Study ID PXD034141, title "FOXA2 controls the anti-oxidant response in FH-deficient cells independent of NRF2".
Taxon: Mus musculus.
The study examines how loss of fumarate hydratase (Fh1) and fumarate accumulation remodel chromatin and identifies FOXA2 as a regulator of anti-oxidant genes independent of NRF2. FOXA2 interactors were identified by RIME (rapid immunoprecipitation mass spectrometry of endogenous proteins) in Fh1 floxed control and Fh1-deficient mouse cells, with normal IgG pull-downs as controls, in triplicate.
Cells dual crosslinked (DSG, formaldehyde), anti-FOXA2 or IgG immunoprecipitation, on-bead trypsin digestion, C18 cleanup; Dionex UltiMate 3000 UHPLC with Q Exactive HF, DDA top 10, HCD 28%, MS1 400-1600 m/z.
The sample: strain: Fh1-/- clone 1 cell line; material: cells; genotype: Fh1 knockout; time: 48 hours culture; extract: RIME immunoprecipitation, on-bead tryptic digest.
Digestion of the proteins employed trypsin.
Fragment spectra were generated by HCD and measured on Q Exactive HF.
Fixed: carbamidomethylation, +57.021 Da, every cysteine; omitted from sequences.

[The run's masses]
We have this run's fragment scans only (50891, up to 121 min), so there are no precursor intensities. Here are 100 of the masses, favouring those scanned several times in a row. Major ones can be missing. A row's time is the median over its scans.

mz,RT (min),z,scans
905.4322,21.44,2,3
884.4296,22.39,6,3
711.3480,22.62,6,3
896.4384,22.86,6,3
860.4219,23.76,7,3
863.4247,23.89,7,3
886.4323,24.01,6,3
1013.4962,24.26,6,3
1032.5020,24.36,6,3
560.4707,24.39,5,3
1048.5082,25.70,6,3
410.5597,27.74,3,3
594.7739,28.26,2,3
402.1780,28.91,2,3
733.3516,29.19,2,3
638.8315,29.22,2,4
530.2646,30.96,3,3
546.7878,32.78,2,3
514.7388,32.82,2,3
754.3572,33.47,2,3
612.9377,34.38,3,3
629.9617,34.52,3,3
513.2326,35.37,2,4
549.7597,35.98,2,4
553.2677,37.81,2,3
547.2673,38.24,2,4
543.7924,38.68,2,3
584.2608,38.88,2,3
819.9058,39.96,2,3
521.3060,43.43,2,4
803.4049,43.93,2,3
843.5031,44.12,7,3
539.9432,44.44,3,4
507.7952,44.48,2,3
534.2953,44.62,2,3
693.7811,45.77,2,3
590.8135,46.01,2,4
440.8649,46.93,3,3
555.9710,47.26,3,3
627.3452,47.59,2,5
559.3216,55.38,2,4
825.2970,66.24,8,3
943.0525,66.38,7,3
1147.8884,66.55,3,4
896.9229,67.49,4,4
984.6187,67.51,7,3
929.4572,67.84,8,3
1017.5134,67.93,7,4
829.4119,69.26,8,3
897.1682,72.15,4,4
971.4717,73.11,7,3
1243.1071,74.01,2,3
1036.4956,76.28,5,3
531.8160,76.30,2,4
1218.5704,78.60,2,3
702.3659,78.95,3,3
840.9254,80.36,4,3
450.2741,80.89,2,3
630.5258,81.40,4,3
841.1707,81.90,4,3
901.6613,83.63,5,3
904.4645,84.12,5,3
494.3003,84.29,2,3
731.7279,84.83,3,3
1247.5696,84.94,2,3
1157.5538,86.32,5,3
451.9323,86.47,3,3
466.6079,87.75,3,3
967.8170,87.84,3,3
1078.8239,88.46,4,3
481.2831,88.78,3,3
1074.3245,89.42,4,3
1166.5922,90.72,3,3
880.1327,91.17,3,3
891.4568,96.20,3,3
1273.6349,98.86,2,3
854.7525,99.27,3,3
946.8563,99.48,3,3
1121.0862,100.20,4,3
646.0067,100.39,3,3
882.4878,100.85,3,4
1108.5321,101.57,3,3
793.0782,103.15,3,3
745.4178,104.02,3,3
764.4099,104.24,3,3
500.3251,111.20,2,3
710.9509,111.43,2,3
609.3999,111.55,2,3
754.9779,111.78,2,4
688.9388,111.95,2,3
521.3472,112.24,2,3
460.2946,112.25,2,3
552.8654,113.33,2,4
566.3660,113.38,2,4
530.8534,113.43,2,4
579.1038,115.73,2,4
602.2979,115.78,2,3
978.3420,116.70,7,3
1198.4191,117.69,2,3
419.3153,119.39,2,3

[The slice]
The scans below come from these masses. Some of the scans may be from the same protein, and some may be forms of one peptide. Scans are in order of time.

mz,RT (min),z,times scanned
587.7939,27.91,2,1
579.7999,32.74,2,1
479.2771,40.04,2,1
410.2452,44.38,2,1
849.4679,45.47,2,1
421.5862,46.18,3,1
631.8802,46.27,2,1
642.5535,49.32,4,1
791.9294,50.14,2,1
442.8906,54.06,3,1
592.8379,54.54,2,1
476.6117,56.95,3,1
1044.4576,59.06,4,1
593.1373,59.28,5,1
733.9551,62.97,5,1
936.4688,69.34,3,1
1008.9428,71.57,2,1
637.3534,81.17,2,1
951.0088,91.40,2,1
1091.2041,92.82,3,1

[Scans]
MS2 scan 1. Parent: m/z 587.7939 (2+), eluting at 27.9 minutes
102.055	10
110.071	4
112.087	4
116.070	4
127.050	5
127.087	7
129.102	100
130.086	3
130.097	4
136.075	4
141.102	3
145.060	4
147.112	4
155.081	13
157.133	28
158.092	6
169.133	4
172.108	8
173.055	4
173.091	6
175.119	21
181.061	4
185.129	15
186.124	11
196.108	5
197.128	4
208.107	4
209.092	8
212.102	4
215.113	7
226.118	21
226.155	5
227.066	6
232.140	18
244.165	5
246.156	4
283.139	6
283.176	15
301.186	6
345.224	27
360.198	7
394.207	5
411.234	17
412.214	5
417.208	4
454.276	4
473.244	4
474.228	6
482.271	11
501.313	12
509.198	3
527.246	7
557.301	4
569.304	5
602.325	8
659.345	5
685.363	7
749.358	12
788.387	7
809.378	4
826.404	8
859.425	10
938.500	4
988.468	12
Ion assignments:
- y1 +R, 175.119
- y3 +AV, 345.224
- y5 +EQ, 602.325
- y6 +M[Oxidation], 749.358
- y8^2+ +PV, 473.244
- b2 +AT, 173.091
- y1-NH3, 158.092
- y6-CH4SO, 685.363
- y9-CH4SO, 938.500
- b2-H2O, 155.081
- b3-H2O, 212.102
- Imm-E, 102.055
- Imm-R-NH3, 112.087
Likeliest peptide: ATGPVM[Oxidation]EQAVR
Conf.: very likely

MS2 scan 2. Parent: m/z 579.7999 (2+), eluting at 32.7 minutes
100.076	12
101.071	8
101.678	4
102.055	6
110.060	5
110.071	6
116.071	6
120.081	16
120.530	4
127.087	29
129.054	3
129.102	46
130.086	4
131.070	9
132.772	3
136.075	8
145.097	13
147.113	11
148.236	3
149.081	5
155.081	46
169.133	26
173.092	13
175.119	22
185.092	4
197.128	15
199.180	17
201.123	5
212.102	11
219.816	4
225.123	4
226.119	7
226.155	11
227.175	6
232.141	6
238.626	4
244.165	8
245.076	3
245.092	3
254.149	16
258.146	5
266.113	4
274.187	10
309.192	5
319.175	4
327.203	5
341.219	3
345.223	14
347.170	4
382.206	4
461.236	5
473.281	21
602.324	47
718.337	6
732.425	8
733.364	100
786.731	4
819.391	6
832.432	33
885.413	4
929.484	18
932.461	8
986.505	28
Against scan 1, this peptide measures about 15.99 Da lighter. Recurring here: that scan's b2, y1, y3 and y5. Shifted by that mass: scan 1's y6 to 733.364.
Ion assignments:
- y1 +R, 175.119
- y2 +V, 274.187
- y3 +A, 345.223
- y4 +Q, 473.281
- y5 +E, 602.324
- y6 +M, 733.364
- y7 +V, 832.432
- y8 +P, 929.484
- y9 +G, 986.505
- b2 +AT, 173.092
- b9, 885.413
- b2-H2O, 155.081
- b3-H2O, 212.102
- a2, 145.097
- int(PV-CO), 169.133
- int(PV), 197.128
- int(GPV), 254.149
- Imm-Q, 101.071
- Imm-E, 102.055
Likeliest peptide: ATGPVMEQAVR
Conf.: near certain

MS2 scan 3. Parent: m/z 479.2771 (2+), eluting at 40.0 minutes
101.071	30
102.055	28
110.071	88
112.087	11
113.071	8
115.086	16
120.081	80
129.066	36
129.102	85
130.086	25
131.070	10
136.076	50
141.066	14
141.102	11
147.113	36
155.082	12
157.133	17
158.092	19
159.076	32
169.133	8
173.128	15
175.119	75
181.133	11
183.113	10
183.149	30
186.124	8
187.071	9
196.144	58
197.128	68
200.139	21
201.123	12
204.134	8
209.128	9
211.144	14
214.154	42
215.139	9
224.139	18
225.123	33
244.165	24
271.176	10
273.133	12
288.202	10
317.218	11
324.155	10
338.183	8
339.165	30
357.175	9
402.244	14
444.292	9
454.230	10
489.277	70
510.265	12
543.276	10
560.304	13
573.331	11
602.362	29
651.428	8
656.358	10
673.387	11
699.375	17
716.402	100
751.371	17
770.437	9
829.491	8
Ion assignments:
- y1 +R, 175.119
- y2 +I, 288.202
- y3 +N, 402.244
- y4 +S, 489.277
- y5 +L, 602.362
- y6 +N, 716.402
- y7 +I, 829.491
- y1-NH3, 158.092
- y2-NH3, 271.176
- y6-NH3, 699.375
- b2-H2O, 224.139
- b2-NH3, 225.123
- b3-H2O, 338.183
- b3-NH3, 339.165
- a1, 101.071
- a2, 214.154
- Imm-R-NH3, 112.087
Likeliest peptide: QINLSNIR
Conf.: near certain

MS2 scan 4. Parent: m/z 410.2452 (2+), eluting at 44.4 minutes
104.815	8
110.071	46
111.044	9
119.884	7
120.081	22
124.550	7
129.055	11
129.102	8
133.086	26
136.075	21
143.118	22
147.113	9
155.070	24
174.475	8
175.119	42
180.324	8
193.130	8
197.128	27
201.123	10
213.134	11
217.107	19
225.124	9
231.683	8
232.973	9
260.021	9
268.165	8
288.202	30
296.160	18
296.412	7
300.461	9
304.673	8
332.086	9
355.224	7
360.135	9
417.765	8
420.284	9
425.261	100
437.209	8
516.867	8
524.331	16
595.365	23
Ion assignments:
- y1 +R, 175.119
- y2 +L, 288.202
- y3 +H, 425.261
- y4 +V, 524.331
- y5 +A, 595.365
- b2 +[Gln->pyro-Glu]-QL, 225.124
- b3 +A, 296.160
- a2, 197.128
- a3, 268.165
- Imm-H, 110.071
Likeliest peptide: [Gln->pyro-Glu]-QLAVHLR
Conf.: near certain

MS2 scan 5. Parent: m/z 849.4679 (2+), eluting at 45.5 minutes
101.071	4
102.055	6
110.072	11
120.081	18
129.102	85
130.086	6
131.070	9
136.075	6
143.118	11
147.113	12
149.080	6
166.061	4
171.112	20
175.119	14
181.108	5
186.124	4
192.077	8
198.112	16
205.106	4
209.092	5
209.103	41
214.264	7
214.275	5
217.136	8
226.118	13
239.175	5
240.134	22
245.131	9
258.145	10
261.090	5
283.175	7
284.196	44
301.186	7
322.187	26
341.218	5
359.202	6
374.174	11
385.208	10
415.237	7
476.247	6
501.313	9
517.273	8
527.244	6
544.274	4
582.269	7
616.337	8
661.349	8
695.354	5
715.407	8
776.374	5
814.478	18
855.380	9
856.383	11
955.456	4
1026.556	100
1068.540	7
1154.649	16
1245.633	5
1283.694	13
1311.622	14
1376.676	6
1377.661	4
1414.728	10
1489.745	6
Ion assignments:
- y1 +R, 175.119
- y3 +PS, 359.202
- y5 +GT, 517.273
- y6 +V, 616.337
- y7 +V, 715.407
- y8 +V, 814.478
- y10 +PD, 1026.556
- y11 +K, 1154.649
- y12 +E, 1283.694
- y13 +M, 1414.728
- b2 +AV, 171.112
- b3 +L, 284.196
- b4 +M, 415.237
- b5 +E, 544.274
- a2, 143.118
- int(VGT-H2O), 240.134
- int(VGT), 258.145
- int(LME), 374.174
- Imm-E, 102.055
Likeliest peptide: AVLMEKPDVVVGTPSR
Conf.: near certain

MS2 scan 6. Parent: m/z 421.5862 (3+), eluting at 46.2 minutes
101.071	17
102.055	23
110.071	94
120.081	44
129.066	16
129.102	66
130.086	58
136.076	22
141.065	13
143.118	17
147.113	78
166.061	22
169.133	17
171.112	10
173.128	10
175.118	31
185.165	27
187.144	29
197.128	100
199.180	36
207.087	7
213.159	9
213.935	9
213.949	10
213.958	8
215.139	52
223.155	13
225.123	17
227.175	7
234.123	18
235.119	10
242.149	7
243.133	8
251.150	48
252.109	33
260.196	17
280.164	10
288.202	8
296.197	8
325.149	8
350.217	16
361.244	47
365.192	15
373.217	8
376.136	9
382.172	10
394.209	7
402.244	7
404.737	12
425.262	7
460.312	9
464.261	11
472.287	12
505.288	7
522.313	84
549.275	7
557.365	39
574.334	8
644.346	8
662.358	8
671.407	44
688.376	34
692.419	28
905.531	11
Ion assignments:
- y1 +K, 147.113
- y2 +L, 260.196
- y3 +T, 361.244
- y4 +V, 460.312
- y5 +P, 557.365
- y6 +N, 671.407
- y7^2+ +H, 404.737
- b2 +EL, 243.133
- y1-H2O, 129.102
- y1-NH3, 130.086
- b2-H2O, 225.123
- b5-H2O, 574.334
- b6-H2O, 688.376
- a1, 102.055
- a2, 215.139
- int(VLH), 350.217
- int(LHN), 365.192
- int(VLHN), 464.261
- Imm-H, 110.071
Likeliest peptide: ELVLHNPVTLK
Conf.: near certain

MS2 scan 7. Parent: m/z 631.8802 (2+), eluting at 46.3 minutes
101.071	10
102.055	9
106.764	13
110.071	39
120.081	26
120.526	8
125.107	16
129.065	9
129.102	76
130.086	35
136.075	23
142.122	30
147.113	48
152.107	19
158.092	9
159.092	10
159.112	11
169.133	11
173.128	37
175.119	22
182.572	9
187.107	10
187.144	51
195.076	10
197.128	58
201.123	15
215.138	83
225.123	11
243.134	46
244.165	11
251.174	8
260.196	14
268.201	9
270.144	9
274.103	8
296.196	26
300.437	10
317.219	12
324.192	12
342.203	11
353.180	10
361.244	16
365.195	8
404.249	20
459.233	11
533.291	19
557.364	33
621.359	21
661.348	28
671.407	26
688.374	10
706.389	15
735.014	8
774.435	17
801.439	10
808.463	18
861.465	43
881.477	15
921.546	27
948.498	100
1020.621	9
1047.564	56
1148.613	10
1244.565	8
The same neutral mass as scan 6, in a different charge state and at about the same time. The peaks in common include scan 6's b2, y1, y2, y3, y5 and y6.
Ion assignments:
- y1 +K, 147.113
- y2 +L, 260.196
- y3 +T, 361.244
- y5 +PV, 557.364
- y6 +N, 671.407
- y7 +H, 808.463
- y8 +L, 921.546
- y9 +V, 1020.621
- b2 +EL, 243.134
- b3 +V, 342.203
- b6 +LHN, 706.389
- y1-H2O, 129.102
- y1-NH3, 130.086
- b2-H2O, 225.123
- b3-H2O, 324.192
- b6-H2O, 688.374
- a1, 102.055
- a2, 215.138
- int(LHN), 365.195
- Imm-H, 110.071
Likeliest peptide: ELVLHNPVTLK
Conf.: very likely

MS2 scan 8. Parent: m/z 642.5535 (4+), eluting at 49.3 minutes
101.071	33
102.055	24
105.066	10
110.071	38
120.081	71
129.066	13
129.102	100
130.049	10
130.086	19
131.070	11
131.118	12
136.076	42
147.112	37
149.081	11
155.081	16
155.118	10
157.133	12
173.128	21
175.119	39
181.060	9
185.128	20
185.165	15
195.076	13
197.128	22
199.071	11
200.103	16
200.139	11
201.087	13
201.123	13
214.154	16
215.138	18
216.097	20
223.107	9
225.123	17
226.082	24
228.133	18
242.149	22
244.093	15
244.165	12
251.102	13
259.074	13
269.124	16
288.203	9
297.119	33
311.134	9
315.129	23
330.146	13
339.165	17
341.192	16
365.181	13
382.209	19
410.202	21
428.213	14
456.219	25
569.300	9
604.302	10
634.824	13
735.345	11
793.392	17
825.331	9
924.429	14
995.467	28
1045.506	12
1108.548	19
Ion assignments:
- y1 +K, 147.112
- y3 +GH, 341.192
- y4 +N[Deamidated], 456.219
- y5 +L, 569.300
- y7 +SH, 793.392
- y8 +M, 924.429
- y9 +A, 995.467
- y10 +L, 1108.548
- b2 +EN, 244.093
- b3 +A, 315.129
- b4 +L, 428.213
- y1-H2O, 129.102
- y1-NH3, 130.086
- b2-H2O, 226.082
- b3-H2O, 297.119
- b4-H2O, 410.202
- a1, 102.055
- a2, 216.097
- Imm-Q, 101.071
- Imm-H, 110.071
Likeliest peptide: ENALVQM[Oxidation]ADGSQAQLAMSHLN[Deamidated]GHK
Conf.: very likely

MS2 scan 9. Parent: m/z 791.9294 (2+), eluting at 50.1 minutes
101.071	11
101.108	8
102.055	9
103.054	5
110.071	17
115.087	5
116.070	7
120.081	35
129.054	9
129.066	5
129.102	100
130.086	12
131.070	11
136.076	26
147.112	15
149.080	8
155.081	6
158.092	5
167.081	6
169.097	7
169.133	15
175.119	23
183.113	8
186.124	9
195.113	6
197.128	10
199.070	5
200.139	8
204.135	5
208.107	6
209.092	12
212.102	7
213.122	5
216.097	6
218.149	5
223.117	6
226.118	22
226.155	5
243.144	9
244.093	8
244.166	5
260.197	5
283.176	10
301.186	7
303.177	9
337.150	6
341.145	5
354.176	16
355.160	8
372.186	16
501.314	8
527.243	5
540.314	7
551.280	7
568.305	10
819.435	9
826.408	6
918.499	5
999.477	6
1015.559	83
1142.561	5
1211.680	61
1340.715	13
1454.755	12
Ion assignments:
- y1 +R, 175.119
- y7, 819.435
- y8 +V, 918.499
- y9 +P, 1015.559
- y11 +PV, 1211.680
- y12 +E, 1340.715
- y13 +N, 1454.755
- b2 +KN, 243.144
- b3 +E, 372.186
- b5 +PV, 568.305
- y1-NH3, 158.092
- b2-NH3, 226.118
- b3-H2O, 354.176
- b3-NH3, 355.160
- b5-NH3, 551.280
- a1, 101.108
- a5, 540.314
- int(NEP), 341.145
- Imm-E, 102.055
Likeliest peptide: KNEPVPVTLAMVER
Conf.: very likely

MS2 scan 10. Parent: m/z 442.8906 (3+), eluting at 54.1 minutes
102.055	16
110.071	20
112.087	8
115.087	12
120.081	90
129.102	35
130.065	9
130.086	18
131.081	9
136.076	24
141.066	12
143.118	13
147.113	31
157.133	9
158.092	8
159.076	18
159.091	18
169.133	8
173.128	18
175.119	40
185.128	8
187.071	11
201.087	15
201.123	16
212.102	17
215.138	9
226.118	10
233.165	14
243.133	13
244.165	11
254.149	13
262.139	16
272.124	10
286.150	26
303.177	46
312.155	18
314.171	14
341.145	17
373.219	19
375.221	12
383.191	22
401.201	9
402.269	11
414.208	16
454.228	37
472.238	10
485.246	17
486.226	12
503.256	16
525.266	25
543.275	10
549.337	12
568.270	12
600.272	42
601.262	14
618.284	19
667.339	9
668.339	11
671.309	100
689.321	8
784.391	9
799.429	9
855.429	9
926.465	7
Ion assignments:
- y1 +R, 175.119
- y7^2+, 401.201
- y1-NH3, 158.092
- y7-NH3, 784.391
- Imm-E, 102.055
- Imm-R-NH3, 112.087
Likeliest peptide: TPTPEPAEVETR
Conf.: toss-up

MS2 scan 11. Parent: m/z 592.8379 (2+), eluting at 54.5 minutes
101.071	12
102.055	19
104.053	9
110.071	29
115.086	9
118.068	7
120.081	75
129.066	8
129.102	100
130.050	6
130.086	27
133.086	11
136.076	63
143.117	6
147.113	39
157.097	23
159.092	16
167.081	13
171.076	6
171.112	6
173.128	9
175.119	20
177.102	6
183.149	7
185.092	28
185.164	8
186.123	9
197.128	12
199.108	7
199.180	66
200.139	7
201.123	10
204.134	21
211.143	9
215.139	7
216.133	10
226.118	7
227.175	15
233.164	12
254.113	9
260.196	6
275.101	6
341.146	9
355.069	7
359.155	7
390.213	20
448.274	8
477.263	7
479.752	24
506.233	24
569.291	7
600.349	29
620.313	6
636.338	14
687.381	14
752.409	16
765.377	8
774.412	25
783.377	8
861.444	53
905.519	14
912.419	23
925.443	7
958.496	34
Ion assignments:
- y1 +K, 147.113
- y2 +G, 204.134
- y3 +W, 390.213
- y5 +PL, 600.349
- y6 +S, 687.381
- y7 +S, 774.412
- y8 +S, 861.444
- y9 +P, 958.496
- y9^2+, 479.752
- b2 +LL, 227.175
- y1-H2O, 129.102
- y1-NH3, 130.086
- y2-H2O, 186.123
- a2, 199.180
- int(PSSS), 359.155
- int(PSSSPL), 569.291
- Imm-W, 159.092
Likeliest peptide: LLPSSSPLWGK
Conf.: near certain

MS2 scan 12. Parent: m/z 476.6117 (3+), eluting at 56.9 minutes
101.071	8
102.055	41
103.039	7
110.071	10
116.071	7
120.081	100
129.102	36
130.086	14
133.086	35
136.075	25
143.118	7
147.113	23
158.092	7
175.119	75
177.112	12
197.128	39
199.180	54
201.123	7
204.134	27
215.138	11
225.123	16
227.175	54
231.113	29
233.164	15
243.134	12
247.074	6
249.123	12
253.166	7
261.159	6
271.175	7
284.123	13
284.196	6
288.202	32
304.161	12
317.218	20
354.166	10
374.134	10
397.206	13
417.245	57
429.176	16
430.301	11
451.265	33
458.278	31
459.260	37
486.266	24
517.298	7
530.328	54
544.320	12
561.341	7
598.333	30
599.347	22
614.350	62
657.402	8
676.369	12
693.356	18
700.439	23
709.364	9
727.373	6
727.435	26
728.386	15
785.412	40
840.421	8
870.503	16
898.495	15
Ion assignments:
- y1 +R, 175.119
- y2 +E, 304.161
- y3 +L, 417.245
- y4 +I, 530.328
- y6 +GL, 700.439
- b4, 486.266
- b5 +L, 599.347
- b6 +E, 728.386
- b7 +G, 785.412
- b8 +L, 898.495
- y1-NH3, 158.092
- b2-NH3, 253.166
- a8, 870.503
- int(GLI), 284.196
- Imm-E, 102.055
Likeliest peptide: LRSELEGLILER
Conf.: near certain

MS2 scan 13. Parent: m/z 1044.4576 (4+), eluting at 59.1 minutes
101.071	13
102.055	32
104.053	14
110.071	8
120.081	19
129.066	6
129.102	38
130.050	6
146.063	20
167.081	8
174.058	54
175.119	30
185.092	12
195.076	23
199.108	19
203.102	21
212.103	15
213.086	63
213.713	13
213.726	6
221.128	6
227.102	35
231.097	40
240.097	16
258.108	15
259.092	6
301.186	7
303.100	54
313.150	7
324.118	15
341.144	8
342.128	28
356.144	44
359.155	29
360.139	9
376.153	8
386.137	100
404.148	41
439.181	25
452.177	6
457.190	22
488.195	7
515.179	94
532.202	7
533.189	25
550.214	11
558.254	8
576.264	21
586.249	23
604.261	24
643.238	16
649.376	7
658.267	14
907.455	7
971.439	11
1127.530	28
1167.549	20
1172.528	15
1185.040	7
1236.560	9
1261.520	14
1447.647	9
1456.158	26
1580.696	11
Ion assignments:
- y1 +R, 175.119
- y5, 649.376
- y7 +EE, 907.455
- y9 +ME, 1167.549
- y20^2+, 1185.040
- y25^2+, 1456.158
- b1 +[Acetyl]-M, 174.058
- b2 +E, 303.100
- b3 +T, 404.148
- b4 +E, 533.189
- y25-NH3^2+, 1447.647
- b3-H2O, 386.137
- b4-H2O, 515.179
- b5-H2O, 643.238
- a1, 146.063
- a3, 376.153
- int(PE-CO), 199.108
- int(ET-CO), 203.102
- int(PN), 212.103
- int(ET-H2O), 213.086
- int(PE), 227.102
- int(ET), 231.097
- int(EQ-H2O), 240.097
- int(EQ), 258.108
- int(EE), 259.092
- int(PNT), 313.150
- int(TEQ-H2O), 341.144
- int(ETE-H2O), 342.128
- int(PEE), 356.144
- int(TEQ), 359.155
- int(ETE), 360.139
- int(PEET), 457.190
- int(ETEQ), 488.195
- int(PEETF), 604.261
- Imm-Q, 101.071
- Imm-E, 102.055
- Imm-M, 104.053
- Imm-F, 120.081
Likeliest peptide: [Acetyl]-METEQPEETFPNTETNGEFGERPAEDMEEEQAFKR
Conf.: very likely

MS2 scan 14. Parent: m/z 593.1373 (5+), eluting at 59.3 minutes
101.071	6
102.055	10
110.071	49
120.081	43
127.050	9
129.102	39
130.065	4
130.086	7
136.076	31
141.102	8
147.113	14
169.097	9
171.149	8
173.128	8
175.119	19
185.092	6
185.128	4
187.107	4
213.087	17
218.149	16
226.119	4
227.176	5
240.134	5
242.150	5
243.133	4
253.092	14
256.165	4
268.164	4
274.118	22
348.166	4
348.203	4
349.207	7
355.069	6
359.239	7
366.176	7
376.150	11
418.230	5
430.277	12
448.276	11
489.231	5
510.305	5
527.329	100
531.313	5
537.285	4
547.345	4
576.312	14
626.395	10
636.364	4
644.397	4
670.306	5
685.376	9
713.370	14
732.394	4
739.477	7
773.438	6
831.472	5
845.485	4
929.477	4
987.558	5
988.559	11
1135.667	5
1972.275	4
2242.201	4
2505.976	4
Ion assignments:
- y1 +R, 175.119
- y3 +AL, 359.239
- y4 +A, 430.277
- y5 +P, 527.329
- y6 +V, 626.395
- y7 +L, 739.477
- b2 +HD, 253.092
- b2^2+, 127.050
- b3 +L, 366.176
- b5 +PL, 576.312
- b6 +H, 713.370
- y5-NH3, 510.305
- b3-H2O, 348.166
- a6, 685.376
- int(PA-CO), 141.102
- int(PA), 169.097
- int(PD-CO), 185.092
- int(AL), 185.128
- int(PD), 213.087
- int(PAA), 240.134
- int(AAL), 256.165
- int(PAV), 268.164
- int(PLH), 348.203
- int(PDY), 376.150
- int(PDYL), 489.231
- Imm-H, 110.071
- Imm-Y, 136.076
Likeliest peptide: HDLPLHPAVVKPHLGHVPDYLVPAALR
Conf.: very likely

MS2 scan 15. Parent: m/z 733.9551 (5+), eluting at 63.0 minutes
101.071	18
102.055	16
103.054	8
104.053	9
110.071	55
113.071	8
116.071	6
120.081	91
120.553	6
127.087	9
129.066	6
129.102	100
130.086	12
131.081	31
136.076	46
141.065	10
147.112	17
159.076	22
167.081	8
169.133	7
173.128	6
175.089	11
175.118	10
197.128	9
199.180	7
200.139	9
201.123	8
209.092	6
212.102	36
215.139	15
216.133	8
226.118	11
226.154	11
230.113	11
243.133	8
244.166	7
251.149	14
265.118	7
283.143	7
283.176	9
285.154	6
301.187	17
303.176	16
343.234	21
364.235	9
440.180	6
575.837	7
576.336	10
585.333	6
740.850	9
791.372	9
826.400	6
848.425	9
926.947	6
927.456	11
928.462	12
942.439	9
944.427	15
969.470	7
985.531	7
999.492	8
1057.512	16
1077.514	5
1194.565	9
Ion assignments:
- y1 +K, 147.112
- y3 +PV, 343.234
- y5 +QN, 585.333
- y8 +DED, 944.427
- y9 +L, 1057.512
- y10 +H, 1194.565
- y14^2+, 740.850
- y15^2+ +T, 791.372
- y18^2+ +SAL, 926.947
- b2 +AS, 159.076
- b3 +A, 230.113
- y1-H2O, 129.102
- y1-NH3, 130.086
- b2-H2O, 141.065
- b3-H2O, 212.102
- b18-NH3^2+, 942.439
- a2, 131.081
- int(PV-CO), 169.133
- int(SL-CO), 173.128
- int(PV), 197.128
- int(SL), 201.123
- int(LT), 215.139
- int(LH), 251.149
- Imm-Q, 101.071
- Imm-E, 102.055
- Imm-M, 104.053
- Imm-H, 110.071
- Imm-F, 120.081
- y18^2+ iso1, 927.456
Likeliest peptide: ASAMSSQLHSLTHFSDISALTGGTAHLDEDQNPVK
Conf.: very likely

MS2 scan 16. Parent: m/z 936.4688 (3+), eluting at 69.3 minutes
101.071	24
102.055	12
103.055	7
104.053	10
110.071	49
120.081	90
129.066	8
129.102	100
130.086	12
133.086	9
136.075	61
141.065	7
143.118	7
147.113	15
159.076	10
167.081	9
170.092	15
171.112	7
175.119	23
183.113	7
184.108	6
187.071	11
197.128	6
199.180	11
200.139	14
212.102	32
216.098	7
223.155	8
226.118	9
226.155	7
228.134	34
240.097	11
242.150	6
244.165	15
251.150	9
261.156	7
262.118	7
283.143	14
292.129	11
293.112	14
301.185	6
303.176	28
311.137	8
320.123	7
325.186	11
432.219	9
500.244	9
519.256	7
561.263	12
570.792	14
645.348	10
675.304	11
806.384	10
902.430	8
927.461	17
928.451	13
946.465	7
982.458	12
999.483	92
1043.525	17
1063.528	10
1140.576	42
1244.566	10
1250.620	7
Ion assignments:
- y1 +R, 175.119
- y5, 645.348
- y8 +TAE, 946.465
- y9 +P, 1043.525
- y10 +P, 1140.576
- y10^2+, 570.792
- b2 +GI, 171.112
- b7, 806.384
- b10 +SAV, 1063.528
- a2, 143.118
- Imm-E, 102.055
- Imm-H, 110.071
- Imm-F, 120.081
- Imm-Y, 136.075
Likeliest peptide: GIDFHHVSAVLN[Deamidated]FDLPPTAEAYVHR selected as M+1
Conf.: likely
Other contenders: GIDFHHVSAVLNFDLPPTAEAYVHR selected as M+2, long shot
A deamidated peptide is hard to tell from a heavier isotope of the unmodified one.

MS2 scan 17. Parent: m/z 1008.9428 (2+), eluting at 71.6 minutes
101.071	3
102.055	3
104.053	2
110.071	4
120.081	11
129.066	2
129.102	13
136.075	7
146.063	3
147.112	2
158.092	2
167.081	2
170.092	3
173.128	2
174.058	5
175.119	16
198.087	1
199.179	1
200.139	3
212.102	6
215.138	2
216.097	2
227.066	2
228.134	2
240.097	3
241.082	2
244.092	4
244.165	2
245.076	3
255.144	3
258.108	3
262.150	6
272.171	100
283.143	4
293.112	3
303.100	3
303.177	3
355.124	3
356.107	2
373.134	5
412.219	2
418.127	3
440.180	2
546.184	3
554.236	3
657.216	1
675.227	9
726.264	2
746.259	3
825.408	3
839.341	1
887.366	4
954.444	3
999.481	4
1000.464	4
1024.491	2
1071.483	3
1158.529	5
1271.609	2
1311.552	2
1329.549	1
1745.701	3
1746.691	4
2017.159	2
Ion assignments:
- y1 +R, 175.119
- y2 +P, 272.171
- y7, 825.408
- y8 +E, 954.444
- y10 +GF, 1158.529
- y11 +L, 1271.609
- b1 +[Acetyl]-M, 174.058
- b2 +E, 303.100
- b3 +D, 418.127
- b4 +Q, 546.184
- b5 +E, 675.227
- b6 +A, 746.259
- b11, 1329.549
- b15, 1745.701
- y1-NH3, 158.092
- y2-NH3, 255.144
- b5-H2O, 657.216
- a1, 146.063
- int(DQ-CO), 216.097
- int(ED-H2O), 227.066
- int(QE-H2O), 240.097
- int(DQ), 244.092
- int(ED), 245.076
- int(QE), 258.108
- int(EDQ-H2O), 355.124
- int(EDQ), 373.134
- Imm-Q, 101.071
- Imm-E, 102.055
- Imm-M, 104.053
- Imm-H, 110.071
- Imm-F, 120.081
- b15 iso1, 1746.691
Likeliest peptide: [Acetyl]-MEDQEALGFEHMGLDPR
Conf.: near certain

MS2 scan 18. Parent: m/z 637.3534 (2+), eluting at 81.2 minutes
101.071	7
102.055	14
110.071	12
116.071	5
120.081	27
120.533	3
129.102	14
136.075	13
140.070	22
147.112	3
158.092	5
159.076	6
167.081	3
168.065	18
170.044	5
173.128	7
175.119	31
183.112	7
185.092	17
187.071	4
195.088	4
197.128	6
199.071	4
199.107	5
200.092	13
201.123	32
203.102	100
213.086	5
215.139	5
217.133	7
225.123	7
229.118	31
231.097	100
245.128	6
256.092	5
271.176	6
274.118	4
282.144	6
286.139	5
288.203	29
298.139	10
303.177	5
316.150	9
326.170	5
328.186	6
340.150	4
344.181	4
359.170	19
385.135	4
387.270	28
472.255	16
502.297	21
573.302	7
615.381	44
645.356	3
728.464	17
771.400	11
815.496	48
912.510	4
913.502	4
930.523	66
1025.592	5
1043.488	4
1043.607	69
Ion assignments:
- y1 +R, 175.119
- y2 +L, 288.203
- y3 +V, 387.270
- y4 +D, 502.297
- y5 +L, 615.381
- y6 +I, 728.464
- y7 +S, 815.496
- y8 +D, 930.523
- y9 +L, 1043.607
- b2 +TE, 231.097
- b3 +L, 344.181
- y1-NH3, 158.092
- y2-NH3, 271.176
- y8-H2O, 912.510
- y8-NH3, 913.502
- y9-H2O, 1025.592
- b2-H2O, 213.086
- b3-H2O, 326.170
- a2, 203.102
- int(SI-CO), 173.128
- int(SI-H2O), 183.112
- int(SI), 201.123
- int(LD), 229.118
- int(LDS-H2O), 298.139
- int(LDS), 316.150
- int(LDV), 328.186
- Imm-E, 102.055
Likeliest peptide: TELDSILDVLR
Conf.: near certain

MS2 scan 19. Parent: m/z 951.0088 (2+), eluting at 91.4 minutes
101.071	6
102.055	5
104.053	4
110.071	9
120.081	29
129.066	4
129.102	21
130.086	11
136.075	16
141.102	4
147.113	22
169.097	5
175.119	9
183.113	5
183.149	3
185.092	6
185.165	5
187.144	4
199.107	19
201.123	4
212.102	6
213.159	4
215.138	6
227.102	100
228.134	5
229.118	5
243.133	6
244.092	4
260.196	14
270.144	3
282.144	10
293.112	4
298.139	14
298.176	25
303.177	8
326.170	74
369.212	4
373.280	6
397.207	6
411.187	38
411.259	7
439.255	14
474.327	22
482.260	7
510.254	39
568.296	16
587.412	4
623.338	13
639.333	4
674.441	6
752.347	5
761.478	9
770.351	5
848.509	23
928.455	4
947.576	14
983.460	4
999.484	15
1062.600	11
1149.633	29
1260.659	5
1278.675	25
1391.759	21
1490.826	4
Ion assignments:
- y1 +K, 147.113
- y2 +L, 260.196
- y3 +L, 373.280
- y4 +T, 474.327
- y5 +I, 587.412
- y6 +S, 674.441
- y7 +S, 761.478
- y8 +S, 848.509
- y9 +V, 947.576
- y10 +D, 1062.600
- y11 +S, 1149.633
- y12 +E, 1278.675
- y13 +L, 1391.759
- y14 +V, 1490.826
- b2 +[Acetyl]-AA, 185.092
- b3 +P, 282.144
- b4 +E, 411.187
- b5 +V, 510.254
- b6 +L, 623.338
- y1-H2O, 129.102
- y1-NH3, 130.086
- y12-H2O, 1260.659
- a5, 482.260
- int(APE), 298.139
- int(PEV), 326.170
- int(APEV), 397.207
- int(PEVL), 439.255
- int(PEVLE), 568.296
- Imm-E, 102.055
Likeliest peptide: [Acetyl]-AAPEVLESDVSSSITLLK
Conf.: near certain

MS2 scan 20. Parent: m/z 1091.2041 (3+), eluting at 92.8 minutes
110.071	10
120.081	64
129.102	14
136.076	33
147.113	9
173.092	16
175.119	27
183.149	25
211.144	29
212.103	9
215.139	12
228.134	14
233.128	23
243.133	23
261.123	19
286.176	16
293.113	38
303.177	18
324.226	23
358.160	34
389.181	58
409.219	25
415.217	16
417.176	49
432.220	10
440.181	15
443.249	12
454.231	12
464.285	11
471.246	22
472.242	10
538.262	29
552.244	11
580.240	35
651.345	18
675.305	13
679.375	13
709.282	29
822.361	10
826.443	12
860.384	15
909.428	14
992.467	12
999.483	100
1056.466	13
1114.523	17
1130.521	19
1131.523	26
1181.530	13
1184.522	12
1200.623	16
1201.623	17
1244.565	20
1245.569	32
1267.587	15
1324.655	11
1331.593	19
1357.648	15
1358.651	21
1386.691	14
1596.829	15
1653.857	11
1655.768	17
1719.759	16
Ion assignments:
- y1 +R, 175.119
- y3 +SF, 409.219
- y4 +E, 538.262
- y5 +I, 651.345
- y7 +EE, 909.428
- y8 +M[Oxidation], 1056.466
- y9 +Q, 1184.522
- y10 +F, 1331.593
- y13 +PYQ, 1719.759
- y13^2+, 860.384
- b2 +IE, 243.133
- b3 +D, 358.160
- b4 +L, 471.246
- b11, 1114.523
- b13 +PI, 1324.655
- y4-NH3^2+, 261.123
- y8-CH4SO, 992.467
- y10-CH4SO, 1267.587
- y13-CH4SO, 1655.768
- a2, 215.139
- a4, 443.249
- int(PIL), 324.226
- int(PYQ), 389.181
- Imm-F, 120.081
- Imm-Y, 136.076
Likeliest peptide: IEDLLSGEGEAPILLPYQFQM[Oxidation]EEIESFR selected as M+2
Conf.: near certain

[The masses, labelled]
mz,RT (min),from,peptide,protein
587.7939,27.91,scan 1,ATGPVM[Oxidation]EQAVR,Ddx56
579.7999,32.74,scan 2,ATGPVMEQAVR,Ddx56
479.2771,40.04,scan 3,QINLSNIR,Snd1
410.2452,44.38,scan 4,[Gln->pyro-Glu]-QLAVHLR,Noc2l
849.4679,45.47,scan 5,AVLMEKPDVVVGTPSR,Ddx56
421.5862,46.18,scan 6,ELVLHNPVTLK,Ddx56
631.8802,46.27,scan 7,ELVLHNPVTLK,Ddx56
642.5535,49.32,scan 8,ENALVQM[Oxidation]ADGSQAQLAMSHLN[Deamidated]GHK,Ptbp1
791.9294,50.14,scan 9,KNEPVPVTLAMVER,Noc2l
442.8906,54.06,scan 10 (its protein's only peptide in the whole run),TPTPEPAEVETR (uncertain),"Nrbp1, if the peptide is right (rests on one peptide)"
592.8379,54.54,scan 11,LLPSSSPLWGK,Noc2l
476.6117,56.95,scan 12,LRSELEGLILER,Cep162
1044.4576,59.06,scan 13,[Acetyl]-METEQPEETFPNTETNGEFGERPAEDMEEEQAFKR,a variant or close relative of Hnrnpk
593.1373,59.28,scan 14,HDLPLHPAVVKPHLGHVPDYLVPAALR,Ddx56
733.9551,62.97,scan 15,ASAMSSQLHSLTHFSDISALTGGTAHLDEDQNPVK,Ngdn
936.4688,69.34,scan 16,GIDFHHVSAVLN[Deamidated]FDLPPTAEAYVHR selected as M+1 (uncertain),Ddx56
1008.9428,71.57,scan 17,[Acetyl]-MEDQEALGFEHMGLDPR,Ddx56
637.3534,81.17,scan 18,TELDSILDVLR,Cep162
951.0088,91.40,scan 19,[Acetyl]-AAPEVLESDVSSSITLLK,Ngdn
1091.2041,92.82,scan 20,IEDLLSGEGEAPILLPYQFQM[Oxidation]EEIESFR selected as M+2,Ddx56

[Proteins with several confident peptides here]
- Scans 1, 2, 5, 6, 7, 14, 16, 17 and 20: 7 peptides of Probable ATP-dependent RNA helicase DDX56 (Ddx56, Q9D0R4). These scans cover residues 1-17, 74-84, 129-144, 209-219, 348-372, 400-427 and 476-502 of its 546 residues.
- Scans 4, 9 and 11: 3 peptides of Nucleolar complex protein 2 homolog (Noc2l, Q9WV70). These scans cover residues 144-157, 236-246 and 384-390 of its 747 residues.
- Scans 12 and 18: 2 peptides of Centrosomal protein of 162 kDa (Cep162, Q6ZQ06). These scans cover residues 1179-1190 and 1371-1381 of its 1403 residues.
- Scans 15 and 19: 2 peptides of Neuroguidin (Ngdn, Q9DB96). These scans cover residues 2-19 and 262-296 of its 315 residues.